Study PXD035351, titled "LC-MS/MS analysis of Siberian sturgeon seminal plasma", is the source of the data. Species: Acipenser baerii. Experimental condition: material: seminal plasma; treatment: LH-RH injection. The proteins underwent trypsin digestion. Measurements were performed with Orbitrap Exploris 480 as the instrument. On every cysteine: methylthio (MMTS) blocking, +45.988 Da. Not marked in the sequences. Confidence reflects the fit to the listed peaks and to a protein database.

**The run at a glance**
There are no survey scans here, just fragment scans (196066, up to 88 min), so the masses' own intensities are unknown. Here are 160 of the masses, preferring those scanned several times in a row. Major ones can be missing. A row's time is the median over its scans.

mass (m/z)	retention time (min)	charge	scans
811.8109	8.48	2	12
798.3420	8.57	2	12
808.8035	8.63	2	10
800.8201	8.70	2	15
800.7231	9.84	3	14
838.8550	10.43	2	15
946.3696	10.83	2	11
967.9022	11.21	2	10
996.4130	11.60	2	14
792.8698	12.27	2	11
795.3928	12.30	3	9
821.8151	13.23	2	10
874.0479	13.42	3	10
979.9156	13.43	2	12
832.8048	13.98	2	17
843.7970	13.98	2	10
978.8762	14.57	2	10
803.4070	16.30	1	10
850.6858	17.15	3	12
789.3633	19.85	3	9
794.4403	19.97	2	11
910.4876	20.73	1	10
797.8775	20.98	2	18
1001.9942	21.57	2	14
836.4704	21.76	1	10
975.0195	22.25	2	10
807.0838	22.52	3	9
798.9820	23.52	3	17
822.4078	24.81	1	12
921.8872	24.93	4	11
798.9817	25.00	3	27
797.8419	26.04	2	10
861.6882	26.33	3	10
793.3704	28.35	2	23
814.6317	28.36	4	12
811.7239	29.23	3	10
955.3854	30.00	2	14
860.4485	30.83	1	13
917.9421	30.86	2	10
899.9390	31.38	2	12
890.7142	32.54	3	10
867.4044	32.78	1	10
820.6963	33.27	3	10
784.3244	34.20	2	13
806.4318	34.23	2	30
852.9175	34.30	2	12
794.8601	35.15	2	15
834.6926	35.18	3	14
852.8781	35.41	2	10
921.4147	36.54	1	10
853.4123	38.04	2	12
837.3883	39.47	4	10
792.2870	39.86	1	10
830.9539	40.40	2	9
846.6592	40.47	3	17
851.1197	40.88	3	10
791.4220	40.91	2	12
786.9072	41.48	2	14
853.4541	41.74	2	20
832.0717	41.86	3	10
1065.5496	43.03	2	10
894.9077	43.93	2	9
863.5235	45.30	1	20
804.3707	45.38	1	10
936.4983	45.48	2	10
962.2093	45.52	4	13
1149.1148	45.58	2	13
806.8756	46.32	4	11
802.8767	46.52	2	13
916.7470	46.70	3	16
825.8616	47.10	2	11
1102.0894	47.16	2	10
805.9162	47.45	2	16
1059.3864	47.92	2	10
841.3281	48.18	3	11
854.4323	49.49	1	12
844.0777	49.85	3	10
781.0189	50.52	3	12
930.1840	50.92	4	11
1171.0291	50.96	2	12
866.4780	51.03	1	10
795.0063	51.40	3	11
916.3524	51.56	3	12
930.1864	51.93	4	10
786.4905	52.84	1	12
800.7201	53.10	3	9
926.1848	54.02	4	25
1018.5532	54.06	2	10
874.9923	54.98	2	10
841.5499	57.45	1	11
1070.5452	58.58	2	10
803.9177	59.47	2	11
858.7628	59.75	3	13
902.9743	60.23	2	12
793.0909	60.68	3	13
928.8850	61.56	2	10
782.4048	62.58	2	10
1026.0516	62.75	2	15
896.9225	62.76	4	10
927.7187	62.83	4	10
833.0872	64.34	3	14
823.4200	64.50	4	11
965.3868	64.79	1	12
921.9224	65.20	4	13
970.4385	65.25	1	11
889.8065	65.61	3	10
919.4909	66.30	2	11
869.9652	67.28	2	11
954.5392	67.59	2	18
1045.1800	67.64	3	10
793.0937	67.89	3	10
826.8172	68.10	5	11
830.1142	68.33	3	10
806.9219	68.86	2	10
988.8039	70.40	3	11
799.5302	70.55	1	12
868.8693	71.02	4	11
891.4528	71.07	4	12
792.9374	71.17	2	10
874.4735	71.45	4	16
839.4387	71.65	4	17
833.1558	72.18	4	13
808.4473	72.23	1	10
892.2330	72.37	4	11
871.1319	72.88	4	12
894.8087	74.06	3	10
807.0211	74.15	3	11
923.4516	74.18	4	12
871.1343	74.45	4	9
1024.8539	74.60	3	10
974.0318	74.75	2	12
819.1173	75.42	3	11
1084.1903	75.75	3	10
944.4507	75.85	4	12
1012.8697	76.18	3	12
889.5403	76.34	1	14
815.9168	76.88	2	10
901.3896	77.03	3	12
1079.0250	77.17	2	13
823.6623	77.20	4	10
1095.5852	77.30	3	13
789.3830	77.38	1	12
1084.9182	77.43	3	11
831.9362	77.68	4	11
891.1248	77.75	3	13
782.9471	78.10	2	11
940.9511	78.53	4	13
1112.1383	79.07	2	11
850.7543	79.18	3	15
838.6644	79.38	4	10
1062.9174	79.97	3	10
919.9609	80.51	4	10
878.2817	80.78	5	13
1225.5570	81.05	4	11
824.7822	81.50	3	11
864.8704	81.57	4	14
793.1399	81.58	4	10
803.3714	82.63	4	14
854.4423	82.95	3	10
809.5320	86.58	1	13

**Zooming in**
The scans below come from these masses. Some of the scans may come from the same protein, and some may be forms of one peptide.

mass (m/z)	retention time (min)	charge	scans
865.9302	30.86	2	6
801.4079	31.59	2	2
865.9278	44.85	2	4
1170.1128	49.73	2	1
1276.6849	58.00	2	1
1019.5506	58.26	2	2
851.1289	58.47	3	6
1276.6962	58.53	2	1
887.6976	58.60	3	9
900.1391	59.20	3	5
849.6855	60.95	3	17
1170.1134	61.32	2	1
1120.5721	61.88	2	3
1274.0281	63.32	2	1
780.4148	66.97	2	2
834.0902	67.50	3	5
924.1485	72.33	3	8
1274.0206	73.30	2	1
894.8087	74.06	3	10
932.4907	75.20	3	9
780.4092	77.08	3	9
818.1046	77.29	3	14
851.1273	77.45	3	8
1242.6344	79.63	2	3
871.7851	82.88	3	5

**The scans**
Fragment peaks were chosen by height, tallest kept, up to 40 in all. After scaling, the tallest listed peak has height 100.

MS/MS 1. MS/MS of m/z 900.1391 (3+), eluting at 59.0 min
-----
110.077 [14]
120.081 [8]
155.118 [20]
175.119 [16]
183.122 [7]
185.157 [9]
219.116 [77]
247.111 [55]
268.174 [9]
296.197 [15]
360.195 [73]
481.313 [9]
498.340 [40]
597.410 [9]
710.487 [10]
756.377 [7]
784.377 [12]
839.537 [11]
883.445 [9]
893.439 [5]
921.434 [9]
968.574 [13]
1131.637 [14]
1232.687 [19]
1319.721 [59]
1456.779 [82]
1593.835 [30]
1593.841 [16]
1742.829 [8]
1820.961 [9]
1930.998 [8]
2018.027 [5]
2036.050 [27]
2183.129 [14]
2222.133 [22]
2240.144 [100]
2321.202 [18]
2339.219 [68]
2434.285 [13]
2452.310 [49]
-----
Matched peaks: y(1)+ 175.119 | y(4)+ 498.340 | y(5)+ 597.410 | y(6)+ 710.487 | y(7)+ 839.537 | y(8)+ 968.574 | y(9)+ 1131.637 | y(10)+ 1232.687 | y(11)+ 1319.721 | y(12)+ 1456.779 | y(13)+ 1593.841 | y(15)+ 1820.961 | y(17)+ 2036.050 | y(18)+ 2183.129 | y(19)+ 2240.144 | y(20)+ 2339.219 | y(21)+ 2452.310 | b(2)+ 247.111 | b(3)+ 360.195 | b(14)++ 784.377 | y(4)-NH3+ 481.313 | y(16)-H2O+ 1930.998 | y(17)-H2O+ 2018.027 | y(19)-H2O+ 2222.133 | y(20)-H2O+ 2321.202 | y(21)-H2O+ 2434.285 | b(3)-CH4SO+ 296.197 | b(16)-H2O++ 921.434 | a(2)+ 219.116 | imm F 120.081
Best candidate: M[+15.9949]VLVGFSQNLHHSTYEELVPLIR (99%)
Protein: a variant or close relative of Serum albumin 2 (EOD39_11471, A0A662YVA5, Acipenser ruthenus)

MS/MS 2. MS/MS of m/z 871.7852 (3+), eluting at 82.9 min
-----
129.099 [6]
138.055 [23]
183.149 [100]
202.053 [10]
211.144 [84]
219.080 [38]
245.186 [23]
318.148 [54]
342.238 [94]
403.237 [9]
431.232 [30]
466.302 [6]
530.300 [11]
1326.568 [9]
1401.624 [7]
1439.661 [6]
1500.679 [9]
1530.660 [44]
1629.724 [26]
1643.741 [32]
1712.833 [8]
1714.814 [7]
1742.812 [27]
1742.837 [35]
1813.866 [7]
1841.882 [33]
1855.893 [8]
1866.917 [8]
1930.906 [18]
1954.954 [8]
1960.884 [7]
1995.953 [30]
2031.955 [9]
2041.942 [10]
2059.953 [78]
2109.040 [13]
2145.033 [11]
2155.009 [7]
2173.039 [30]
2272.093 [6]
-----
Matched peaks: y(2)+ 245.186 | y(3)+ 342.238 | b(2)+ 219.080 | b(3)+ 318.148 | b(4)+ 431.232 | b(5)+ 530.300 | b(17)+ 1930.906 | b(18)+ 2059.953 | b(19)+ 2173.039 | b(20)+ 2272.093 | b(5)-CH4SO+ 466.302 | b(17)-CH4SO+ 1866.917 | b(18)-CH4SO+ 1995.953 | b(18)-H2O+ 2041.942 | b(19)-CH4SO+ 2109.040 | b(19)-H2O+ 2155.009 | a(4)+ 403.237 | a(18)+ 2031.955 | a(19)+ 2145.033 | int(PL-CO) 183.149 | int(PL) 211.144
Best candidate: AM[+15.9949]VLVGFSQNLHHSTYEELVPLI (90%)
Protein: a variant or close relative of Serum albumin 2 (EOD39_11471, A0A662YVA5, Acipenser ruthenus)

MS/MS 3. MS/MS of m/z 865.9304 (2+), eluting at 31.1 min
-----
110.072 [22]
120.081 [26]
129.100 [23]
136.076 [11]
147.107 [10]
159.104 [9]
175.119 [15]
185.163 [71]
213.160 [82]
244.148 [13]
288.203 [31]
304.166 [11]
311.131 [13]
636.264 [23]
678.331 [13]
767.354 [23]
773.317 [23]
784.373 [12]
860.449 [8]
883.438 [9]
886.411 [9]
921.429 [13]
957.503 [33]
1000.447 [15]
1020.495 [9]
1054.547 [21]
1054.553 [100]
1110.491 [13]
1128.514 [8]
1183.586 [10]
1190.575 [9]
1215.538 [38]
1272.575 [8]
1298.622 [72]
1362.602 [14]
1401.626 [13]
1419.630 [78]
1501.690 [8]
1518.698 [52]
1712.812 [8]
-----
Matched peaks: y(5)+ 636.264 | y(6)+ 773.317 | y(7)+ 886.411 | y(8)+ 1000.447 | y(9)+ 1128.514 | y(10)+ 1215.538 | y(11)+ 1362.602 | y(12)+ 1419.630 | y(13)+ 1518.698 | b(2)+ 213.160 | y(9)-H2O+ 1110.491 | y(12)-H2O+ 1401.626 | a(2)+ 185.163 | int(VGF) 304.166 | imm H 110.072 | imm F 120.081 | imm Y 136.076
Best candidate: VLVGFSQNLHHSTYE (99%)
Protein: Serum albumin 2 (EOD39_11471, A0A662YVA5, Acipenser ruthenus)

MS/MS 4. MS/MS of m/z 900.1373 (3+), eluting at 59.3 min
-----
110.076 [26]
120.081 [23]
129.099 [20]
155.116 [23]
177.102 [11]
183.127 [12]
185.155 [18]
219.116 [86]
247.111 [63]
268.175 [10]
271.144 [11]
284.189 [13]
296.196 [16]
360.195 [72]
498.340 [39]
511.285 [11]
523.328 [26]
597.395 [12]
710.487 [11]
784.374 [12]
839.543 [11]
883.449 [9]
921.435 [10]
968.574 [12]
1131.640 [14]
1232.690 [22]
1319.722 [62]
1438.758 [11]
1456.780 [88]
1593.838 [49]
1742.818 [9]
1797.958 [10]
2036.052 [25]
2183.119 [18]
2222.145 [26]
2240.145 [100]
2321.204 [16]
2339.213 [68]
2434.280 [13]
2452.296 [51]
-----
The same precursor as scan 1 and at about the same time. The peaks in common include that scan's y(11)+, y(12)+, y(13)+, y(17)+, y(18)+, y(19)+, y(20)+ and y(21)+.
Matched peaks: y(4)+ 498.340 | y(6)+ 710.487 | y(8)+ 968.574 | y(9)+ 1131.640 | y(10)+ 1232.690 | y(11)+ 1319.722 | y(12)+ 1456.780 | y(13)+ 1593.838 | y(17)+ 2036.052 | y(18)+ 2183.119 | y(19)+ 2240.145 | y(20)+ 2339.213 | y(21)+ 2452.296 | b(2)+ 247.111 | b(3)+ 360.195 | y(12)-H2O+ 1438.758 | y(19)-H2O+ 2222.145 | y(20)-H2O+ 2321.204 | y(21)-H2O+ 2434.280 | b(3)-CH4SO+ 296.196 | b(16)-H2O++ 921.435 | a(2)+ 219.116 | imm F 120.081
Best candidate: M[+15.9949]VLVGFSQNLHHSTYEELVPLIR (99%)
Protein: a variant or close relative of Serum albumin 2 (EOD39_11471, A0A662YVA5, Acipenser ruthenus)

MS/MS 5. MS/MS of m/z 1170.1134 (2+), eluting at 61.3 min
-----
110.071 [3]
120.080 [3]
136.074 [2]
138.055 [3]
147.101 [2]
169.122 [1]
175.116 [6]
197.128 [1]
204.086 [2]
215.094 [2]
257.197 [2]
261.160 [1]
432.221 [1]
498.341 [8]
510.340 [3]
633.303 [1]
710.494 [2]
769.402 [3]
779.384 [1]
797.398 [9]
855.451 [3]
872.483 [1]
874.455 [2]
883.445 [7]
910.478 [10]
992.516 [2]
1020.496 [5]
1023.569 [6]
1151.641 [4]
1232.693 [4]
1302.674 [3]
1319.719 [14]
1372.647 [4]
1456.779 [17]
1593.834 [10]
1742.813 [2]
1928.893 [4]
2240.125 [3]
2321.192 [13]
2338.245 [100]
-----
Relative to scan 4, this peptide measures about 359.18 Da lighter. Recurring here: scan 4's y(4)+, y(6)+, y(10)+, y(11)+, y(12)+, y(13)+ and y(19)+.
Matched peaks: y(1)+ 175.116 | y(4)+ 498.341 | y(6)+ 710.494 | y(10)+ 1232.693 | y(11)+ 1319.719 | y(12)+ 1456.779 | y(13)+ 1593.834 | y(19)+ 2240.125 | b(6)+ 633.303 | b(8)+ 883.445 | b(9)+ 1020.496 | b(15)+ 1742.813 | y(11)-NH3+ 1302.674 | a(8)+ 855.451 | imm H 110.071 | imm F 120.080 | imm Y 136.074
Best candidate: VGFSQNLHHSTYEELVPLIR (99%)
Protein: Serum albumin 2 (EOD39_11471, A0A662YVA5, Acipenser ruthenus)

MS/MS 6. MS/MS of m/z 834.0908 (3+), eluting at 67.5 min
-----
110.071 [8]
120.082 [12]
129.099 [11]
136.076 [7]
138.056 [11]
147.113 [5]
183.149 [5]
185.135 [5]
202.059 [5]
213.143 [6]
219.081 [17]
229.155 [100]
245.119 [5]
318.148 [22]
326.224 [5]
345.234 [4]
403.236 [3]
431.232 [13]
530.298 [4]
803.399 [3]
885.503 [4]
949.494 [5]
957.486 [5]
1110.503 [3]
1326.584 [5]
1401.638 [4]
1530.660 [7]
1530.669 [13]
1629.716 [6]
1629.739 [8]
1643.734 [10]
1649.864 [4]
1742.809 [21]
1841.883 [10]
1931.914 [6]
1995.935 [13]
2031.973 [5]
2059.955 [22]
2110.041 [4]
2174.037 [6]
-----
Relative to scan 2, the neutral mass is about 113.08 Da lighter. Recurring here: scan 2's b(2)+, b(3)+, b(4)+, b(5)+ and b(18)+. Moved by the same mass: that scan's y(3)+ to 229.155 (y(2)+ here).
Matched peaks: y(2)+ 229.155 | y(16)++ 957.486 | b(2)+ 219.081 | b(3)+ 318.148 | b(4)+ 431.232 | b(5)+ 530.298 | b(9)+ 949.494 | b(18)+ 2059.955 | b(8)-H2O+ 803.399 | a(4)+ 403.236 | a(18)+ 2031.973 | imm H 110.071 | imm F 120.082 | imm Y 136.076
Best candidate: AM[+15.9949]VLVGFSQNLHHSTYEELVPL (90%)
Protein: a variant or close relative of Serum albumin 2 (EOD39_11471, A0A662YVA5, Acipenser ruthenus)

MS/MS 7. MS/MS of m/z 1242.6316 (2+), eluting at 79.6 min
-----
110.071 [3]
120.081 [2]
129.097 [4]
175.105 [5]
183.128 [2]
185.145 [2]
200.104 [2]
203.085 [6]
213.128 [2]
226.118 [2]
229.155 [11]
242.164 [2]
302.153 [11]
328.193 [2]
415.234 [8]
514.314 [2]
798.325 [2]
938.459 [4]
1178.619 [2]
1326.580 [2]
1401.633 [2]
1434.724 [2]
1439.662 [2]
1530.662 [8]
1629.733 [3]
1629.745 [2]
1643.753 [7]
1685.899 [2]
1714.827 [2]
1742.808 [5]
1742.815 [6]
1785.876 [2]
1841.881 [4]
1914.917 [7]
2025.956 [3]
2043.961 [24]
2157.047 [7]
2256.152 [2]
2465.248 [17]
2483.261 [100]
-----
Compared with scan 6, this peptide measures about 16.00 Da lighter. Recurring here: that scan's y(2)+. Shifted by that mass: scan 6's b(2)+ to 203.085, b(3)+ to 302.153, b(4)+ to 415.234, b(18)+ to 2043.961.
Matched peaks: y(2)+ 229.155 | b(2)+ 203.085 | b(3)+ 302.153 | b(4)+ 415.234 | b(13)+ 1434.724 | b(16)+ 1785.876 | b(17)+ 1914.917 | b(18)+ 2043.961 | b(19)+ 2157.047 | b(18)-H2O+ 2025.956 | imm H 110.071 | imm F 120.081
Best candidate: AMVLVGFSQNLHHSTYEELVPL (90%)
Protein: a variant or close relative of Serum albumin 2 (EOD39_11471, A0A662YVA5, Acipenser ruthenus)

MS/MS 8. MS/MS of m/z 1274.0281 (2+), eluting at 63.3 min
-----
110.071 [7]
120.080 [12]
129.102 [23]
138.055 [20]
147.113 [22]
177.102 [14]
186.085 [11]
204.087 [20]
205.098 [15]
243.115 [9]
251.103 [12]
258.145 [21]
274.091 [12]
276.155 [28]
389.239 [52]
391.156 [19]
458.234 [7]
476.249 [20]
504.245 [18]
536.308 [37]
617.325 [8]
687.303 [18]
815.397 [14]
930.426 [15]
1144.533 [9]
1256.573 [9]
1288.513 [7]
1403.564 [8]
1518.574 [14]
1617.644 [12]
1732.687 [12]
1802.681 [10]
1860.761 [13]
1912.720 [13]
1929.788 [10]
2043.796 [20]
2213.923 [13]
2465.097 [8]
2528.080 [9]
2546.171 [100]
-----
Matched peaks: y(1)+ 147.113 | y(2)+ 276.155 | y(3)+ 389.239 | y(4)+ 536.308 | y(1)-H2O+ 129.102 | y(2)-H2O+ 258.145 | imm H 110.071 | imm F 120.080
Best candidate: FEGILQSCCHDAHIDTCFLEK (85%) / something else (15%)
Protein: a variant or close relative of Serum albumin 2 (EOD39_11471, A0A662YVA5, Acipenser ruthenus)

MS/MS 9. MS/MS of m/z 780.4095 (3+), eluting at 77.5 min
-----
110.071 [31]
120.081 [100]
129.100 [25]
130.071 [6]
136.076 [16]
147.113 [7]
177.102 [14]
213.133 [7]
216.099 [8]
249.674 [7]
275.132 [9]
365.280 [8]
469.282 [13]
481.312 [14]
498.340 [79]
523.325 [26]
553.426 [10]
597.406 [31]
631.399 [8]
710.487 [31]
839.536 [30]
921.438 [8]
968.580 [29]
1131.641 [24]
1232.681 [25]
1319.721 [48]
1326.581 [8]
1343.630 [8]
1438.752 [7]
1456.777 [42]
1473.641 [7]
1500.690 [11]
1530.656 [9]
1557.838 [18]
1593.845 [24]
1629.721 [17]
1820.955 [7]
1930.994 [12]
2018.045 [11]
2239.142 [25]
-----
Same neutral mass as scan 5, in a different charge state, but 16 min later. The peaks in common include scan 5's y(4)+, y(6)+, y(10)+, y(11)+, y(12)+ and y(13)+.
Matched peaks: y(4)+ 498.340 | y(4)++ 249.674 | y(5)+ 597.406 | y(6)+ 710.487 | y(7)+ 839.536 | y(8)+ 968.580 | y(9)+ 1131.641 | y(10)+ 1232.681 | y(11)+ 1319.721 | y(12)+ 1456.777 | y(13)+ 1593.845 | y(15)+ 1820.955 | b(13)+ 1500.690 | b(14)+ 1629.721 | b(16)++ 921.438 | y(4)-NH3+ 481.312 | y(12)-H2O+ 1438.752 | y(16)-H2O+ 1930.994 | y(17)-H2O+ 2018.045 | int(SQ) 216.099 | imm H 110.071 | imm F 120.081 | imm Y 136.076
Best candidate: VGFSQNLHHSTYEELVPLIR (99%)
Protein: Serum albumin 2 (EOD39_11471, A0A662YVA5, Acipenser ruthenus)

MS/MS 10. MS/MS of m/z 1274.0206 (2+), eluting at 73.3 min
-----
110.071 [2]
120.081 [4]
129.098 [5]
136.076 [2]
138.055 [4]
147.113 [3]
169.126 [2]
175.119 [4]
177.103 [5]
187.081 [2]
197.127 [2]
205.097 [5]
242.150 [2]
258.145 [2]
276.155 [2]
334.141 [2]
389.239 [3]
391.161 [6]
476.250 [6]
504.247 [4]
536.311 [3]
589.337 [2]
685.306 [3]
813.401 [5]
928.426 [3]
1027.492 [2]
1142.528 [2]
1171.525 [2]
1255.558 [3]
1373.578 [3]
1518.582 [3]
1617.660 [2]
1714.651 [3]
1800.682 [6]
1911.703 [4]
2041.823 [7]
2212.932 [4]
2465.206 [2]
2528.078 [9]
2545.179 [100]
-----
The same precursor as scan 8, but 10 min later. The peaks in common include that scan's y(1)+, y(2)+, y(3)+ and y(4)+.
Matched peaks: y(1)+ 147.113 | y(2)+ 276.155 | y(3)+ 389.239 | y(4)+ 536.311 | y(5)+ 685.306 | b(3)+ 334.141 | y(2)-H2O+ 258.145 | imm H 110.071 | imm F 120.081
Best candidate: FEGILQSCCHDAHIDTCFLEK (90%)
Protein: a variant or close relative of Serum albumin 2 (EOD39_11471, A0A662YVA5, Acipenser ruthenus)

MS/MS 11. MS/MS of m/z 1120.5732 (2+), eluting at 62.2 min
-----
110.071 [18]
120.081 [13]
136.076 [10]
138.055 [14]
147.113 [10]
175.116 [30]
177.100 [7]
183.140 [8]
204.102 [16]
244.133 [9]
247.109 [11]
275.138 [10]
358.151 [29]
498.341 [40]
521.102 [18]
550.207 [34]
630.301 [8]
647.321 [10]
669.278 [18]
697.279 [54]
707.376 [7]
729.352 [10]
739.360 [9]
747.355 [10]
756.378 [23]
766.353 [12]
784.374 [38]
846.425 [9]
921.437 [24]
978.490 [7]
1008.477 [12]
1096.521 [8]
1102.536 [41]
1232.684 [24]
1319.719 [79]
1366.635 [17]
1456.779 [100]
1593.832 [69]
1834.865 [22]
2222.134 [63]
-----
Relative to scan 9, the neutral mass is about 99.07 Da lighter. Shared peaks include scan 9's y(4)+, y(10)+, y(11)+, y(12)+ and y(13)+.
Matched peaks: y(1)+ 175.116 | y(4)+ 498.341 | y(10)+ 1232.684 | y(11)+ 1319.719 | y(12)+ 1456.779 | y(13)+ 1593.832 | b(6)+ 647.321 | b(7)+ 784.374 | b(8)+ 921.437 | b(9)+ 1008.477 | b(7)-H2O+ 766.353 | a(2)+ 177.100 | a(7)+ 756.378 | imm H 110.071 | imm F 120.081 | imm Y 136.076
Best candidate: GFSQNLHHSTYEELVPLIR (90%)
Protein: Serum albumin 2 (EOD39_11471, A0A662YVA5, Acipenser ruthenus)

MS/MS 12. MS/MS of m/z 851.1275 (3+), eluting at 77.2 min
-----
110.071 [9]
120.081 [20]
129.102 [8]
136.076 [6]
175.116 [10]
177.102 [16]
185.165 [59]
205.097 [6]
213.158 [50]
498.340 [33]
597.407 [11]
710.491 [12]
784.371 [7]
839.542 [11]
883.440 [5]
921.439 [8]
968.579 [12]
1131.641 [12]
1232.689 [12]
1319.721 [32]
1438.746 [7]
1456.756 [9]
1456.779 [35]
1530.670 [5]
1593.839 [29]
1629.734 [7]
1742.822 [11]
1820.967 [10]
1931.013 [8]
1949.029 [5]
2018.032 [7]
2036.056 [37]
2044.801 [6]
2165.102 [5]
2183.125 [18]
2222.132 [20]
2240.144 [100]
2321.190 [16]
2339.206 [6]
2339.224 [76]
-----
Compared with scan 5, this peptide measures about 212.15 Da heavier. The peaks in common include that scan's y(1)+, y(4)+, y(6)+, y(10)+, y(11)+, y(12)+, y(13)+ and y(19)+.
Matched peaks: y(1)+ 175.116 | y(4)+ 498.340 | y(5)+ 597.407 | y(6)+ 710.491 | y(7)+ 839.542 | y(8)+ 968.579 | y(9)+ 1131.641 | y(10)+ 1232.689 | y(11)+ 1319.721 | y(12)+ 1456.779 | y(13)+ 1593.839 | y(15)+ 1820.967 | y(16)+ 1949.029 | y(17)+ 2036.056 | y(18)+ 2183.125 | y(19)+ 2240.144 | y(20)+ 2339.206 | b(2)+ 213.158 | b(16)++ 921.439 | y(16)-H2O+ 1931.013 | y(17)-H2O+ 2018.032 | y(18)-H2O+ 2165.102 | y(19)-H2O+ 2222.132 | y(20)-H2O+ 2321.190 | a(2)+ 185.165 | int(GF-CO) 177.102 | int(GF) 205.097 | imm H 110.071 | imm F 120.081 | imm Y 136.076
Best candidate: VLVGFSQNLHHSTYEELVPLIR (99%)
Protein: Serum albumin 2 (EOD39_11471, A0A662YVA5, Acipenser ruthenus)

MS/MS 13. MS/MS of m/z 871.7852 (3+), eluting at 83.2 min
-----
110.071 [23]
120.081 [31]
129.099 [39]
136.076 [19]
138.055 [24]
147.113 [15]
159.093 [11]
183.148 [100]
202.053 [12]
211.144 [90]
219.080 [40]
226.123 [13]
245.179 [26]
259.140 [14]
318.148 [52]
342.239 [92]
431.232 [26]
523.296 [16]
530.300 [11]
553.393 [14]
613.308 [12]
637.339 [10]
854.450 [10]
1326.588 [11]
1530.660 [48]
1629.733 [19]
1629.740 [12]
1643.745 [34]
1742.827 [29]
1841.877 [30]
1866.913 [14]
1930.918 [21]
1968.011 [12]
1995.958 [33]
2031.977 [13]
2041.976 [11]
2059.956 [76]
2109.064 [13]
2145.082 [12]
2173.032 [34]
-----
Same precursor as scan 2 and at about the same time. The peaks in common include that scan's b(2)+, b(3)+, b(4)+, b(5)+, b(17)+, b(18)+, b(19)+ and y(3)+.
Matched peaks: y(3)+ 342.239 | b(2)+ 219.080 | b(3)+ 318.148 | b(4)+ 431.232 | b(5)+ 530.300 | b(17)+ 1930.918 | b(18)+ 2059.956 | b(19)+ 2173.032 | b(17)-CH4SO+ 1866.913 | b(18)-CH4SO+ 1995.958 | imm H 110.071 | imm F 120.081 | imm Y 136.076
Best candidate: AM[+15.9949]VLVGFSQNLHHSTYEELVPLI (90%)
Protein: a variant or close relative of Serum albumin 2 (EOD39_11471, A0A662YVA5, Acipenser ruthenus)

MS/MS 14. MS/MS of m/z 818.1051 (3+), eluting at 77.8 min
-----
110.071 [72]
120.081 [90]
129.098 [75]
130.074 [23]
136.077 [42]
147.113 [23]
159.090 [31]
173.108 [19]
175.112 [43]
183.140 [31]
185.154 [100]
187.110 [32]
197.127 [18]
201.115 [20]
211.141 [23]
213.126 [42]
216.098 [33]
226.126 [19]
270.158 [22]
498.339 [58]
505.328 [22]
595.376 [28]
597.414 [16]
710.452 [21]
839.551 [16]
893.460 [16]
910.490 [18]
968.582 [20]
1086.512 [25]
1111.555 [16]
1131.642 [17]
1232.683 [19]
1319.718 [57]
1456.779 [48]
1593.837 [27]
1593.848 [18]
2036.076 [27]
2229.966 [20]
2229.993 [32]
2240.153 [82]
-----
Compared with scan 12, the neutral mass is about 99.07 Da lighter. The peaks in common include that scan's y(8)+, y(9)+, y(10)+, y(11)+, y(12)+, y(13)+, y(17)+ and y(19)+.
Matched peaks: y(4)+ 498.339 | y(5)+ 597.414 | y(7)+ 839.551 | y(8)+ 968.582 | y(9)+ 1131.642 | y(10)+ 1232.683 | y(11)+ 1319.718 | y(12)+ 1456.779 | y(13)+ 1593.837 | y(17)+ 2036.076 | y(19)+ 2240.153 | y(19)-H2O++ 1111.555 | int(VP) 197.127 | int(SQ) 216.098 | imm H 110.071 | imm F 120.081 | imm Y 136.077
Best candidate: LVGFSQNLHHSTYEELVPLIR (99%)
Protein: Serum albumin 2 (EOD39_11471, A0A662YVA5, Acipenser ruthenus)

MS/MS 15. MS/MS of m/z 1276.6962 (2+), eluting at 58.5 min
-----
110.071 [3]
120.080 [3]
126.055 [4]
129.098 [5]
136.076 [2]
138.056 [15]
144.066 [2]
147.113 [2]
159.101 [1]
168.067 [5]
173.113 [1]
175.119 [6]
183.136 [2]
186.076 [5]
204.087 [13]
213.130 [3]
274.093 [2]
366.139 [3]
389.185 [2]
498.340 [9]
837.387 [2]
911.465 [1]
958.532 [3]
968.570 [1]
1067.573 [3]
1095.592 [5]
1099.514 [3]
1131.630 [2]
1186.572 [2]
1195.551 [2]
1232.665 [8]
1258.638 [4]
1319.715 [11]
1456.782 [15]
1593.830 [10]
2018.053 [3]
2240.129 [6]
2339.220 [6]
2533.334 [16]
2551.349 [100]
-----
Matched peaks: y(1)+ 175.119 | y(4)+ 498.340 | y(8)+ 968.570 | y(9)+ 1131.630 | y(11)+ 1319.715 | y(12)+ 1456.782 | y(13)+ 1593.830 | y(19)+ 2240.129 | y(20)+ 2339.220 | b(9)+ 958.532 | b(10)+ 1095.592 | b(11)+ 1232.665 | y(17)-H2O+ 2018.053 | precursor+ 2551.349 | imm H 110.071 | imm F 120.080 | imm Y 136.076
Best candidate: VLVGFSQNLHHSTYEELVPLIR as its M+1 isotope (90%)
Protein: Serum albumin 2 (EOD39_11471, A0A662YVA5, Acipenser ruthenus)

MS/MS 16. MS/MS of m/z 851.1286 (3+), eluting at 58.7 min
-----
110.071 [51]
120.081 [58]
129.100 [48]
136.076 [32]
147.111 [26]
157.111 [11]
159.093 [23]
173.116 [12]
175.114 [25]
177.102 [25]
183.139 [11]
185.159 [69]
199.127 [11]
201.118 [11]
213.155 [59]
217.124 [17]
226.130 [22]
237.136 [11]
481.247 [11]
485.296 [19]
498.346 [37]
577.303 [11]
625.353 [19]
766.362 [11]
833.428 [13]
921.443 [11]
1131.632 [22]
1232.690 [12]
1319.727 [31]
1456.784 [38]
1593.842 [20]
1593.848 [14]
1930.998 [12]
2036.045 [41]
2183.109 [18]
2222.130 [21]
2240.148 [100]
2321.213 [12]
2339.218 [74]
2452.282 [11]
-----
Same precursor as scan 12, but 18 min earlier. The peaks in common include scan 12's y(10)+, y(11)+, y(12)+, y(13)+, y(17)+, y(18)+, y(19)+ and y(20)+.
Matched peaks: y(4)+ 498.346 | y(9)+ 1131.632 | y(10)+ 1232.690 | y(11)+ 1319.727 | y(12)+ 1456.784 | y(13)+ 1593.842 | y(17)+ 2036.045 | y(18)+ 2183.109 | y(19)+ 2240.148 | y(20)+ 2339.218 | y(21)+ 2452.282 | b(16)++ 921.443 | y(16)-H2O+ 1930.998 | y(19)-H2O+ 2222.130 | y(20)-H2O+ 2321.213 | imm H 110.071 | imm F 120.081 | imm Y 136.076
Best candidate: VLVGFSQNLHHSTYEELVPLIR (99%)
Protein: Serum albumin 2 (EOD39_11471, A0A662YVA5, Acipenser ruthenus)

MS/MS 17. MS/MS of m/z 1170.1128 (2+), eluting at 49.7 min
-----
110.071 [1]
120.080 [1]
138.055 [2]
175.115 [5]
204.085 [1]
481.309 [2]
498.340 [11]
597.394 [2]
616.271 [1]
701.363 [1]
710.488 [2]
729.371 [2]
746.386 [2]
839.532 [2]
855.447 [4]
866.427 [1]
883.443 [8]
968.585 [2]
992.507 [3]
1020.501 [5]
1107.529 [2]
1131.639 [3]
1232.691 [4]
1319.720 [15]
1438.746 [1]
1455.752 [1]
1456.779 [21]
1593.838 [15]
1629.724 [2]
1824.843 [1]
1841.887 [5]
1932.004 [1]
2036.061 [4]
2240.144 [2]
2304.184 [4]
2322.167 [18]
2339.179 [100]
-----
The same precursor as scan 5, but 12 min earlier. Shared peaks include scan 5's b(9)+, y(4)+, y(6)+, y(10)+, y(11)+, y(12)+, y(13)+ and y(19)+.
Matched peaks: y(4)+ 498.340 | y(6)+ 710.488 | y(7)+ 839.532 | y(8)+ 968.585 | y(9)+ 1131.639 | y(10)+ 1232.691 | y(11)+ 1319.720 | y(12)+ 1456.779 | y(13)+ 1593.838 | y(17)+ 2036.061 | y(19)+ 2240.144 | b(7)+ 746.386 | b(8)+ 883.443 | b(9)+ 1020.501 | b(10)+ 1107.529 | b(14)+ 1629.724 | b(16)+ 1841.887 | y(4)-NH3+ 481.309 | y(16)-NH3+ 1932.004 | b(6)-NH3+ 616.271 | b(8)-NH3+ 866.427 | b(16)-NH3+ 1824.843 | a(8)+ 855.447 | a(9)+ 992.507 | imm H 110.071 | imm F 120.080
Best candidate: VGFSQNLHHSTYEELVPLIR (99%)
Protein: Serum albumin 2 (EOD39_11471, A0A662YVA5, Acipenser ruthenus)

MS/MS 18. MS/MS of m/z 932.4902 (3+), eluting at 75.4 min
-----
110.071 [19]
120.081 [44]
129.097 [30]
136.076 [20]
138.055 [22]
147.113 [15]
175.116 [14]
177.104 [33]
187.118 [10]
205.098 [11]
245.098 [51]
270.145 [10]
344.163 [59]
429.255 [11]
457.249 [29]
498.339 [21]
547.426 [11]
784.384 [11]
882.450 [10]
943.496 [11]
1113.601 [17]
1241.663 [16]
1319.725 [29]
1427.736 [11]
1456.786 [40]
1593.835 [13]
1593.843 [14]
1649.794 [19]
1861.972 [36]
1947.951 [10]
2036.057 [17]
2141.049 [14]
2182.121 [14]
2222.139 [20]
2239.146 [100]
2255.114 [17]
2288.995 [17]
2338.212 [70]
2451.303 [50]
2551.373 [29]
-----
Matched peaks: y(1)+ 175.116 | y(4)+ 498.339 | y(11)+ 1319.725 | y(12)+ 1456.786 | y(13)+ 1593.835 | y(17)+ 2036.057 | y(22)+ 2551.373 | b(2)+ 245.098 | b(3)+ 344.163 | b(4)+ 457.249 | y(19)-H2O+ 2222.139 | a(4)+ 429.255 | int(GF-CO) 177.104 | int(GF) 205.098 | imm H 110.071 | imm F 120.081 | imm Y 136.076
Best candidate: [+26.0157]-AM[+15.9949]VLVGFSQNLHHSTYEELVPLIR (40%) / something else (60%)
Protein: a variant or close relative of Serum albumin 2 (EOD39_11471, A0A662YVA5, Acipenser ruthenus), if the peptide is right

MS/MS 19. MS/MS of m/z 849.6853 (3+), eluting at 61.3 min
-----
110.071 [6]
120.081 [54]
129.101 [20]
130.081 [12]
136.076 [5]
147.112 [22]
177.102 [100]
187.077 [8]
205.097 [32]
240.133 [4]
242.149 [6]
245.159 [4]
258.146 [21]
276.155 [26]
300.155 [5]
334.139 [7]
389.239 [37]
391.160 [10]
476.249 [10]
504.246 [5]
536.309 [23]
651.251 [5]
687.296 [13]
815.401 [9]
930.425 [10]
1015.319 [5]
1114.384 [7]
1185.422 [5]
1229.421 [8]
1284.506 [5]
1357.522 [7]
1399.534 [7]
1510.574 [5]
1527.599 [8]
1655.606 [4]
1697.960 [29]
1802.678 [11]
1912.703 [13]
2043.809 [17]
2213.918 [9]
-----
Same neutral mass as scan 10, at another charge, but 12 min earlier. Shared peaks include that scan's b(3)+, y(1)+, y(2)+, y(3)+ and y(4)+.
Matched peaks: y(1)+ 147.112 | y(2)+ 276.155 | y(3)+ 389.239 | y(4)+ 536.309 | b(3)+ 334.139 | y(1)-H2O+ 129.101 | y(2)-H2O+ 258.146 | int(EGI) 300.155 | imm H 110.071 | imm F 120.081
Best candidate: FEGILQSCCHDAHIDTCFLEK (90%)
Protein: a variant or close relative of Serum albumin 2 (EOD39_11471, A0A662YVA5, Acipenser ruthenus)

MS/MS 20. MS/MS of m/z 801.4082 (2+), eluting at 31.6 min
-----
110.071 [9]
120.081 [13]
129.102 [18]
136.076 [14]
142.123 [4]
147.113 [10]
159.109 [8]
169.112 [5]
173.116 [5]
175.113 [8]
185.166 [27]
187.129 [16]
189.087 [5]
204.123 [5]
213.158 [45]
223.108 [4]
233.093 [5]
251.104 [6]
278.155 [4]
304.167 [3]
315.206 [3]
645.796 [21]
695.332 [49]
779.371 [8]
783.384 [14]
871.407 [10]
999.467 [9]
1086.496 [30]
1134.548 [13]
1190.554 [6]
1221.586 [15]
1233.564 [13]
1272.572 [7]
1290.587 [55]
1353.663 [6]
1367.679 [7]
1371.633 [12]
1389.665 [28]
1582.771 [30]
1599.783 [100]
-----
Compared with scan 3, this peptide measures about 129.04 Da lighter. Recurring here: that scan's b(2)+. Shifted by that mass: that scan's y(8)+ to 871.407 (y(7)+ here), y(9)+ to 999.467 (y(8)+ here), y(10)+ to 1086.496 (y(9)+ here), y(11)+ to 1233.564 (y(10)+ here), y(12)+ to 1290.587 (y(11)+ here).
Matched peaks: y(7)+ 871.407 | y(8)+ 999.467 | y(9)+ 1086.496 | y(10)+ 1233.564 | y(11)+ 1290.587 | y(11)++ 645.796 | y(12)+ 1389.665 | y(12)++ 695.332 | b(2)+ 213.158 | y(11)-H2O+ 1272.572 | y(12)-H2O+ 1371.633 | a(2)+ 185.166 | int(ST) 189.087 | int(VGF) 304.167 | imm H 110.071 | imm F 120.081 | imm Y 136.076
Best candidate: VLVGFSQNLHHSTY (90%)
Protein: Serum albumin 2 (EOD39_11471, A0A662YVA5, Acipenser ruthenus)

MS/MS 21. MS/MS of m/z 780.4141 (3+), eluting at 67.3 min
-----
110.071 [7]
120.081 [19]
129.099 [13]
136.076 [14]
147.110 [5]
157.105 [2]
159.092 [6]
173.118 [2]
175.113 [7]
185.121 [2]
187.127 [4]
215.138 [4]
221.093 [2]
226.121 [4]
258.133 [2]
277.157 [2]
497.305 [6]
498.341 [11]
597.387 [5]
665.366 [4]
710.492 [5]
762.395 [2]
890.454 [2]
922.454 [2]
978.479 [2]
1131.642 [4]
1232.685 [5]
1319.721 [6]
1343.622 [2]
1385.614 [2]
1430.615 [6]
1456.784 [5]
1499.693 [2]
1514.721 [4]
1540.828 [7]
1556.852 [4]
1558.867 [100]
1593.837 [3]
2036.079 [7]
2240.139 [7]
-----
The same neutral mass as scan 5, in a different charge state, but 6 min later. The peaks in common include scan 5's y(4)+, y(6)+, y(10)+, y(11)+, y(12)+, y(13)+ and y(19)+.
Matched peaks: y(4)+ 498.341 | y(6)+ 710.492 | y(9)+ 1131.642 | y(10)+ 1232.685 | y(11)+ 1319.721 | y(12)+ 1456.784 | y(13)+ 1593.837 | y(17)+ 2036.079 | y(19)+ 2240.139 | imm H 110.071 | imm F 120.081 | imm Y 136.076
Best candidate: VGFSQNLHHSTYEELVPLIR (90%)
Protein: Serum albumin 2 (EOD39_11471, A0A662YVA5, Acipenser ruthenus)

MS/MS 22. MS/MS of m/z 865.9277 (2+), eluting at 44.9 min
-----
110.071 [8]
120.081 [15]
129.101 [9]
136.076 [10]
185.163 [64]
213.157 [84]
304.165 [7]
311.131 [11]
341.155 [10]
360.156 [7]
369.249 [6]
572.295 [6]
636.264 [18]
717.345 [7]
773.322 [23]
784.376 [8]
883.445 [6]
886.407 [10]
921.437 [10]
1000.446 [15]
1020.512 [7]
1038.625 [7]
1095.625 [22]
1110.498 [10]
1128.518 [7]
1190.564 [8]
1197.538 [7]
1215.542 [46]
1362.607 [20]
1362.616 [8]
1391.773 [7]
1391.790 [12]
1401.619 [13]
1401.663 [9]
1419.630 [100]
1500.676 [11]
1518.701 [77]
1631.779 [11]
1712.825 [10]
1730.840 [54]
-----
The same precursor as scan 3, but 14 min later. The peaks in common include scan 3's y(6)+, y(7)+, y(8)+, y(9)+, y(10)+, y(11)+, y(12)+ and y(13)+.
Matched peaks: y(5)+ 636.264 | y(6)+ 773.322 | y(7)+ 886.407 | y(8)+ 1000.446 | y(9)+ 1128.518 | y(10)+ 1215.542 | y(11)+ 1362.607 | y(12)+ 1419.630 | y(13)+ 1518.701 | y(14)+ 1631.779 | b(2)+ 213.157 | b(4)+ 369.249 | y(9)-H2O+ 1110.498 | y(10)-H2O+ 1197.538 | y(12)-H2O+ 1401.619 | y(13)-H2O+ 1500.676 | a(2)+ 185.163 | int(VGF) 304.165 | imm H 110.071 | imm F 120.081 | imm Y 136.076
Best candidate: VLVGFSQNLHHSTYE (99%)
Protein: Serum albumin 2 (EOD39_11471, A0A662YVA5, Acipenser ruthenus)

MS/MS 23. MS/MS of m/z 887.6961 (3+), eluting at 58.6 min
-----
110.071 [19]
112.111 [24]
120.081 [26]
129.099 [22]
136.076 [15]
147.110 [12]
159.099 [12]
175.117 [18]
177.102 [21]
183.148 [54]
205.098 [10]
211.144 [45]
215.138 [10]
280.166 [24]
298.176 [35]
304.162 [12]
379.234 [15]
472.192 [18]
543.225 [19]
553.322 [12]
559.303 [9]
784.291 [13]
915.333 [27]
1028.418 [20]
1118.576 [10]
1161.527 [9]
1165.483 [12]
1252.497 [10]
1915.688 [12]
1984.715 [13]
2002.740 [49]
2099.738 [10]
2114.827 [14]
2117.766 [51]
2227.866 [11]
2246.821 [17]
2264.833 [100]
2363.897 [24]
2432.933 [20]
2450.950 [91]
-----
Matched peaks: y(15)++ 915.333 | b(2)+ 205.098 | a(2)+ 177.102 | imm H 110.071 | imm F 120.081
Best candidate: GFEGILQSCCHDAHIDTCFLEKG (45%) / something else (55%)
Protein: a variant or close relative of Serum albumin 2 (EOD39_11471, A0A662YVA5, Acipenser ruthenus), if the peptide is right

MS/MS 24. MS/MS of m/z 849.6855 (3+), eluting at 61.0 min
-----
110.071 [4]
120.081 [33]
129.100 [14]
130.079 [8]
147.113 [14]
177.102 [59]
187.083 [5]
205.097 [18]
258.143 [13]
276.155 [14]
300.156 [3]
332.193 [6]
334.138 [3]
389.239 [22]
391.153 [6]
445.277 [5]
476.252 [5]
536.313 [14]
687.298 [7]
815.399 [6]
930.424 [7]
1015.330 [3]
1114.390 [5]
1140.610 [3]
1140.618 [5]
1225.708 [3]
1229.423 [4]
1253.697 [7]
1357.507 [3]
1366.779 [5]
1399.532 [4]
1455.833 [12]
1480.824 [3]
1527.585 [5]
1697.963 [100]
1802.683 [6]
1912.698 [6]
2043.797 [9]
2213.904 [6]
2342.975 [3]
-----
Same precursor as scan 19 and at about the same time. Shared peaks include that scan's b(3)+, y(1)+, y(2)+, y(3)+ and y(4)+.
Matched peaks: y(1)+ 147.113 | y(2)+ 276.155 | y(3)+ 389.239 | y(4)+ 536.313 | y(18)+ 2213.904 | b(3)+ 334.138 | y(2)-H2O+ 258.143 | int(EGI) 300.156 | imm H 110.071 | imm F 120.081
Best candidate: FEGILQSCCHDAHIDTCFLEK (80%) / something else (20%)
Protein: a variant or close relative of Serum albumin 2 (EOD39_11471, A0A662YVA5, Acipenser ruthenus), if the peptide is right

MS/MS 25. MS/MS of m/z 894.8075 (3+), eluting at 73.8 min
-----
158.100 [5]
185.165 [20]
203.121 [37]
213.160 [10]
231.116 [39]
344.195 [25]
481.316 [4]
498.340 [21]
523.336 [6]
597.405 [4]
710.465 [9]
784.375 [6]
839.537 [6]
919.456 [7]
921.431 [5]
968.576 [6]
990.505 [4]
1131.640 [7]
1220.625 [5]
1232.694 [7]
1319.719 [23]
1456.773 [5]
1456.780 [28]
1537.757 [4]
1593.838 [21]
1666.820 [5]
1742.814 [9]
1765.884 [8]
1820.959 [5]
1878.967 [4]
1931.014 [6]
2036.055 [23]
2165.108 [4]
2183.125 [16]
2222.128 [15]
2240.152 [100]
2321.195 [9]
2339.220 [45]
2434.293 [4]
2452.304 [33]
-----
Compared with scan 4, this peptide measures about 15.99 Da lighter. The peaks in common include scan 4's y(11)+, y(12)+, y(13)+, y(17)+, y(18)+, y(19)+, y(20)+ and y(21)+. Shifted by that mass: scan 4's b(2)+ to 231.116.
Matched peaks: y(4)+ 498.340 | y(5)+ 597.405 | y(7)+ 839.537 | y(8)+ 968.576 | y(9)+ 1131.640 | y(10)+ 1232.694 | y(11)+ 1319.719 | y(12)+ 1456.780 | y(13)+ 1593.838 | y(15)+ 1820.959 | y(17)+ 2036.055 | y(18)+ 2183.125 | y(19)+ 2240.152 | y(20)+ 2339.220 | y(21)+ 2452.304 | b(2)+ 231.116 | y(4)-NH3+ 481.316 | y(16)-H2O+ 1931.014 | y(18)-H2O+ 2165.108 | y(19)-H2O+ 2222.128 | y(20)-H2O+ 2321.195 | y(21)-H2O+ 2434.293 | a(2)+ 203.121 | int(VL-CO) 185.165 | int(VL) 213.160
Best candidate: MVLVGFSQNLHHSTYEELVPLIR (99%)
Protein: a variant or close relative of Serum albumin 2 (EOD39_11471, A0A662YVA5, Acipenser ruthenus)

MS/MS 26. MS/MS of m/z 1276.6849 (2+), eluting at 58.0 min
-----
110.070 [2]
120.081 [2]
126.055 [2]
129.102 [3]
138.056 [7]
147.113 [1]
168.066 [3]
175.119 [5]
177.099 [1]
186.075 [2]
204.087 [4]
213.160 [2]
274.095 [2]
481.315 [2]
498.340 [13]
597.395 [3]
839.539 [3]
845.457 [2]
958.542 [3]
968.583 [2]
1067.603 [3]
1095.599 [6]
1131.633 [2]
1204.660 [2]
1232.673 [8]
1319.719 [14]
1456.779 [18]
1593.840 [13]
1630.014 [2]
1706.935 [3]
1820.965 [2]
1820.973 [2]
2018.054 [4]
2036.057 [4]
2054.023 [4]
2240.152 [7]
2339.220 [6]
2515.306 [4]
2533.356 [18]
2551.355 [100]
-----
Matched peaks: y(1)+ 175.119 | y(4)+ 498.340 | y(7)+ 839.539 | y(8)+ 968.583 | y(9)+ 1131.633 | y(11)+ 1319.719 | y(12)+ 1456.779 | y(13)+ 1593.840 | y(14)+ 1706.935 | y(15)+ 1820.965 | y(17)+ 2036.057 | y(19)+ 2240.152 | y(20)+ 2339.220 | b(2)+ 213.160 | b(8)+ 845.457 | b(9)+ 958.542 | b(10)+ 1095.599 | b(18)+ 2054.023 | y(4)-NH3+ 481.315 | y(17)-H2O+ 2018.054 | a(10)+ 1067.603 | precursor+ 2551.355 | imm H 110.070 | imm F 120.081
Best candidate: VLVGFSQNLHHSTYEELVPLIR as its M+1 isotope (99%)
Protein: Serum albumin 2 (EOD39_11471, A0A662YVA5, Acipenser ruthenus)

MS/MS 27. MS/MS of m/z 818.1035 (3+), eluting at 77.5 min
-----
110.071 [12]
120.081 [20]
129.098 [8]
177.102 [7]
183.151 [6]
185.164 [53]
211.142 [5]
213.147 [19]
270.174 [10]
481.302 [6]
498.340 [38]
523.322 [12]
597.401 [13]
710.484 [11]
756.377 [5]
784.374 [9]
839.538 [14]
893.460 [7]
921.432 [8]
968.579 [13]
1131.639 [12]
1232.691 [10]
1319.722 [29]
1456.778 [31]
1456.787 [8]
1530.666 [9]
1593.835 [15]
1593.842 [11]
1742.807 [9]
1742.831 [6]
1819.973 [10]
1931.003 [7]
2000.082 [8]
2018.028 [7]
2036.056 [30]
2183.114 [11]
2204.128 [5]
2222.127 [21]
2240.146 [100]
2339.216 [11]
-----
The same precursor as scan 14 and at about the same time. The peaks in common include that scan's y(8)+, y(9)+, y(10)+, y(11)+, y(12)+, y(13)+, y(17)+ and y(19)+.
Matched peaks: y(4)+ 498.340 | y(5)+ 597.401 | y(6)+ 710.484 | y(7)+ 839.538 | y(8)+ 968.579 | y(9)+ 1131.639 | y(10)+ 1232.691 | y(11)+ 1319.722 | y(12)+ 1456.778 | y(13)+ 1593.835 | y(17)+ 2036.056 | y(18)+ 2183.114 | y(19)+ 2240.146 | y(20)+ 2339.216 | b(15)+ 1742.807 | y(16)-H2O+ 1931.003 | y(17)-H2O+ 2018.028 | y(19)-H2O+ 2222.127 | a(2)+ 185.164 | int(PL-CO) 183.151 | int(PL) 211.142 | imm H 110.071 | imm F 120.081
Best candidate: LVGFSQNLHHSTYEELVPLIR (99%)
Protein: Serum albumin 2 (EOD39_11471, A0A662YVA5, Acipenser ruthenus)

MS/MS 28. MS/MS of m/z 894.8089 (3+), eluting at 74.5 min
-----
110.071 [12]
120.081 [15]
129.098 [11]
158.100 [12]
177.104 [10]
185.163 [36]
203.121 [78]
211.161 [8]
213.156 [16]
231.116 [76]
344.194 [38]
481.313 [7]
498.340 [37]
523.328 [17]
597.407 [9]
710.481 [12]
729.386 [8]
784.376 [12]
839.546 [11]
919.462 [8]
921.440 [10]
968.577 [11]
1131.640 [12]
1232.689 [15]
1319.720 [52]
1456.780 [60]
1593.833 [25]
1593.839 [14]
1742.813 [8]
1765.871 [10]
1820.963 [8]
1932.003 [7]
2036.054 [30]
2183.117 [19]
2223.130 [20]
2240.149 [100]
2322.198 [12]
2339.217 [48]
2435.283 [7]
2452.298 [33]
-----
Same precursor as scan 25. The peaks in common include scan 25's y(12)+, y(13)+, y(15)+, y(17)+, y(18)+, y(19)+, y(20)+ and y(21)+.
Matched peaks: y(4)+ 498.340 | y(5)+ 597.407 | y(8)+ 968.577 | y(9)+ 1131.640 | y(10)+ 1232.689 | y(11)+ 1319.720 | y(12)+ 1456.780 | y(13)+ 1593.839 | y(15)+ 1820.963 | y(17)+ 2036.054 | y(18)+ 2183.117 | y(19)+ 2240.149 | y(20)+ 2339.217 | y(21)+ 2452.298 | b(2)+ 231.116 | y(4)-NH3+ 481.313 | y(16)-NH3+ 1932.003 | y(19)-NH3+ 2223.130 | y(20)-NH3+ 2322.198 | y(21)-NH3+ 2435.283 | a(2)+ 203.121 | imm H 110.071 | imm F 120.081
Best candidate: MVLVGFSQNLHHSTYEELVPLIR (99%)
Protein: a variant or close relative of Serum albumin 2 (EOD39_11471, A0A662YVA5, Acipenser ruthenus)

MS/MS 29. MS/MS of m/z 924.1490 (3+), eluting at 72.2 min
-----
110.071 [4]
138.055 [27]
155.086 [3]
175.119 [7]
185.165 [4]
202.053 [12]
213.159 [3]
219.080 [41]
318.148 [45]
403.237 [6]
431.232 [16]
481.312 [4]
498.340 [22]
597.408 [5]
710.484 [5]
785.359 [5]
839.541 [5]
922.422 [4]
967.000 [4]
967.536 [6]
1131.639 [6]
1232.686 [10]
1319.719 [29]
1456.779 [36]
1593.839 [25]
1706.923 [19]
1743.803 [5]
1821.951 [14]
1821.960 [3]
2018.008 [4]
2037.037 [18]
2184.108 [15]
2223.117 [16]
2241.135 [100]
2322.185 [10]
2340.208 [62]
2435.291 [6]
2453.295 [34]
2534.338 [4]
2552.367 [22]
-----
Relative to scan 1, this peptide measures about 72.03 Da heavier. Recurring here: that scan's y(4)+, y(5)+, y(7)+, y(9)+, y(10)+, y(11)+, y(12)+ and y(13)+.
Matched peaks: y(1)+ 175.119 | y(4)+ 498.340 | y(5)+ 597.408 | y(7)+ 839.541 | y(9)+ 1131.639 | y(10)+ 1232.686 | y(11)+ 1319.719 | y(12)+ 1456.779 | y(13)+ 1593.839 | y(14)+ 1706.923 | y(15)+ 1821.951 | y(17)+ 2037.037 | y(18)+ 2184.108 | y(19)+ 2241.135 | y(20)+ 2340.208 | y(21)+ 2453.295 | y(22)+ 2552.367 | b(2)+ 219.080 | b(3)+ 318.148 | b(4)+ 431.232 | y(4)-NH3+ 481.312 | y(16)-NH3++ 967.000 | y(19)-H2O+ 2223.117 | y(20)-H2O+ 2322.185 | y(21)-H2O+ 2435.291 | y(22)-H2O+ 2534.338 | a(4)+ 403.237 | int(VL-CO) 185.165 | int(VL) 213.159 | imm H 110.071
Best candidate: AM[+15.9949]VLVGFSQN[+0.9840]LHHSTYEELVPLIR (85%) / AM[+15.9949]VLVGFSQ[+0.9840]NLHHSTYEELVPLIR (10%)
Protein: a variant or close relative of Serum albumin 2 (EOD39_11471, A0A662YVA5, Acipenser ruthenus)

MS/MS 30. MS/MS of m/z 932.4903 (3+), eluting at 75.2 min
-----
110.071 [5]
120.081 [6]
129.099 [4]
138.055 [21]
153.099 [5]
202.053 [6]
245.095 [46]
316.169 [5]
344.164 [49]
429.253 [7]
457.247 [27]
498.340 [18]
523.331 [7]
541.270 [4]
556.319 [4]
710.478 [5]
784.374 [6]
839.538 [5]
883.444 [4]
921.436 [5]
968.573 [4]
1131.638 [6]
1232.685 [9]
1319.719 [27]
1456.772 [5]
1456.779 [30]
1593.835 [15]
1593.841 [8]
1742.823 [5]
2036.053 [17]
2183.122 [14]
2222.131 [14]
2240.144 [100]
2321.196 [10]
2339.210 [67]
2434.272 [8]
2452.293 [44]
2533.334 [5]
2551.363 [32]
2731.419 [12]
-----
Relative to scan 29, the neutral mass is about 25.02 Da heavier. The peaks in common include scan 29's y(4)+, y(7)+, y(9)+, y(10)+, y(11)+, y(12)+ and y(13)+.
Matched peaks: y(4)+ 498.340 | y(7)+ 839.538 | y(8)+ 968.573 | y(9)+ 1131.638 | y(10)+ 1232.685 | y(11)+ 1319.719 | y(12)+ 1456.779 | y(13)+ 1593.841 | y(17)+ 2036.053 | y(18)+ 2183.122 | y(19)+ 2240.144 | y(20)+ 2339.210 | y(21)+ 2452.293 | y(22)+ 2551.363 | b(2)+ 245.095 | b(3)+ 344.164 | b(4)+ 457.247 | b(5)+ 556.319 | y(19)-H2O+ 2222.131 | y(20)-H2O+ 2321.196 | y(21)-H2O+ 2434.272 | y(22)-H2O+ 2533.334 | a(3)+ 316.169 | a(4)+ 429.253 | imm H 110.071 | imm F 120.081
Best candidate: [+26.0157]-AM[+15.9949]VLVGFSQNLHHSTYEELVPLIR (90%)
Protein: a variant or close relative of Serum albumin 2 (EOD39_11471, A0A662YVA5, Acipenser ruthenus)

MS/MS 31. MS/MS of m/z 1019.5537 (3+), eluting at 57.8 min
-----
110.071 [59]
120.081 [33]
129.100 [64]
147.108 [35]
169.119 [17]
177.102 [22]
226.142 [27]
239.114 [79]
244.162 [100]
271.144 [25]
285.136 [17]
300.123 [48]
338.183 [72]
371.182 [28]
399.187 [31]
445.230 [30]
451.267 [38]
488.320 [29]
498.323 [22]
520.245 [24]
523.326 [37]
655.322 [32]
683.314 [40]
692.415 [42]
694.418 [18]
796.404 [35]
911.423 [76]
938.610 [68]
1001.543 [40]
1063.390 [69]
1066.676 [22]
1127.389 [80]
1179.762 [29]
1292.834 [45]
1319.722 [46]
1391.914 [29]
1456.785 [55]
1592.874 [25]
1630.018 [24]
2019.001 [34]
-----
Matched peaks: y(9)+ 938.610 | y(10)+ 1066.676 | y(11)+ 1179.762 | y(12)+ 1292.834 | y(13)+ 1391.914 | y(15)+ 1630.018 | imm H 110.071 | imm F 120.081
Best candidate: TAM[+15.9949]GHFIYQFSKTHVLLQPQVILGIAK (55%) / something else (45%)
Protein: a variant or close relative of Serum albumin 2 (EOD39_11471, A0A662YVA5, Acipenser ruthenus), if the peptide is right

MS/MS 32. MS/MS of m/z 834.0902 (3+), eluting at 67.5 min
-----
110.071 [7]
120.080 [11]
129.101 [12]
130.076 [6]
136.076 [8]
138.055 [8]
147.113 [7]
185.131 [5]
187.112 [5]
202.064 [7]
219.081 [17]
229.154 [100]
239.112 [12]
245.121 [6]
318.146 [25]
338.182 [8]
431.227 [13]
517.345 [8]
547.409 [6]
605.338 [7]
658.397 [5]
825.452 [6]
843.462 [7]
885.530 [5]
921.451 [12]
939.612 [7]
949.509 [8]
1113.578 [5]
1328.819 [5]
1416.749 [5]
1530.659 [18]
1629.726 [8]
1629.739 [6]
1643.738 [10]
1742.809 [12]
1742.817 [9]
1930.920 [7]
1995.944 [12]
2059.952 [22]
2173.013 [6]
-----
The same precursor as scan 6 and at about the same time. Recurring here: that scan's b(2)+, b(3)+, b(4)+, b(18)+ and y(2)+.
Matched peaks: y(2)+ 229.154 | b(2)+ 219.081 | b(3)+ 318.146 | b(4)+ 431.227 | b(17)+ 1930.920 | b(18)+ 2059.952 | b(19)+ 2173.013 | b(18)-CH4SO+ 1995.944 | imm H 110.071 | imm F 120.080 | imm Y 136.076
Best candidate: AM[+15.9949]VLVGFSQNLHHSTYEELVPL (90%)
Protein: a variant or close relative of Serum albumin 2 (EOD39_11471, A0A662YVA5, Acipenser ruthenus)

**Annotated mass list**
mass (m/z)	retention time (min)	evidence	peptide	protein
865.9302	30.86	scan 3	VLVGFSQNLHHSTYE	Serum albumin 2 (A0A662YVA5)
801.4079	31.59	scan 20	VLVGFSQNLHHSTY	Serum albumin 2 (A0A662YVA5)
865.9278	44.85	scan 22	VLVGFSQNLHHSTYE	Serum albumin 2 (A0A662YVA5)
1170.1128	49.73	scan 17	VGFSQNLHHSTYEELVPLIR	Serum albumin 2 (A0A662YVA5)
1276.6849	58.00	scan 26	VLVGFSQNLHHSTYEELVPLIR as its M+1 isotope	Serum albumin 2 (A0A662YVA5)
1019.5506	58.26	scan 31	TAM[+15.9949]GHFIYQFSKTHVLLQPQVILGIAK (uncertain)	a variant or close relative of Serum albumin 2 (A0A662YVA5), if the peptide is right
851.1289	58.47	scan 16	VLVGFSQNLHHSTYEELVPLIR	Serum albumin 2 (A0A662YVA5)
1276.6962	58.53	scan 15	VLVGFSQNLHHSTYEELVPLIR as its M+1 isotope	Serum albumin 2 (A0A662YVA5)
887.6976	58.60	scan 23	GFEGILQSCCHDAHIDTCFLEKG (only a guess)	a variant or close relative of Serum albumin 2 (A0A662YVA5), if the peptide is right
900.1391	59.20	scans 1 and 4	M[+15.9949]VLVGFSQNLHHSTYEELVPLIR	a variant or close relative of Serum albumin 2 (A0A662YVA5)
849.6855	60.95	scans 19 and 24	FEGILQSCCHDAHIDTCFLEK	a variant or close relative of Serum albumin 2 (A0A662YVA5)
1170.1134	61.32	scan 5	VGFSQNLHHSTYEELVPLIR	Serum albumin 2 (A0A662YVA5)
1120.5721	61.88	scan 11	GFSQNLHHSTYEELVPLIR	Serum albumin 2 (A0A662YVA5)
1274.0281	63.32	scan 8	FEGILQSCCHDAHIDTCFLEK	a variant or close relative of Serum albumin 2 (A0A662YVA5)
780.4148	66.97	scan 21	VGFSQNLHHSTYEELVPLIR	Serum albumin 2 (A0A662YVA5)
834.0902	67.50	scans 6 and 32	AM[+15.9949]VLVGFSQNLHHSTYEELVPL	a variant or close relative of Serum albumin 2 (A0A662YVA5)
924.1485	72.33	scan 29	AM[+15.9949]VLVGFSQN[+0.9840]LHHSTYEELVPLIR (site uncertain)	a variant or close relative of Serum albumin 2 (A0A662YVA5)
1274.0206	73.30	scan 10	FEGILQSCCHDAHIDTCFLEK	a variant or close relative of Serum albumin 2 (A0A662YVA5)
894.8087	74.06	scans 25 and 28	MVLVGFSQNLHHSTYEELVPLIR	a variant or close relative of Serum albumin 2 (A0A662YVA5)
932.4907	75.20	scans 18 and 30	[+26.0157]-AM[+15.9949]VLVGFSQNLHHSTYEELVPLIR	a variant or close relative of Serum albumin 2 (A0A662YVA5)
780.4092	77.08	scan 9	VGFSQNLHHSTYEELVPLIR	Serum albumin 2 (A0A662YVA5)
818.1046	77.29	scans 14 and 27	LVGFSQNLHHSTYEELVPLIR	Serum albumin 2 (A0A662YVA5)
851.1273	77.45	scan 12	VLVGFSQNLHHSTYEELVPLIR	Serum albumin 2 (A0A662YVA5)
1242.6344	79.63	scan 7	AMVLVGFSQNLHHSTYEELVPL	a variant or close relative of Serum albumin 2 (A0A662YVA5)
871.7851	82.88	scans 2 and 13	AM[+15.9949]VLVGFSQNLHHSTYEELVPLI	a variant or close relative of Serum albumin 2 (A0A662YVA5)

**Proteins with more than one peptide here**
- Scans 1, 2, 3, 4, 5, 6, 7, 8, 9, 10, 11, 12, 13, 14, 15, 16, 17, 19, 20, 21, 22, 25, 26, 27, 28, 29, 30 and 32: 11 peptides of Serum albumin 2 (EOD39_11471, A0A662YVA5, Acipenser ruthenus) or of its close relatives. Scans 18, 23, 24 and 31 may belong here too.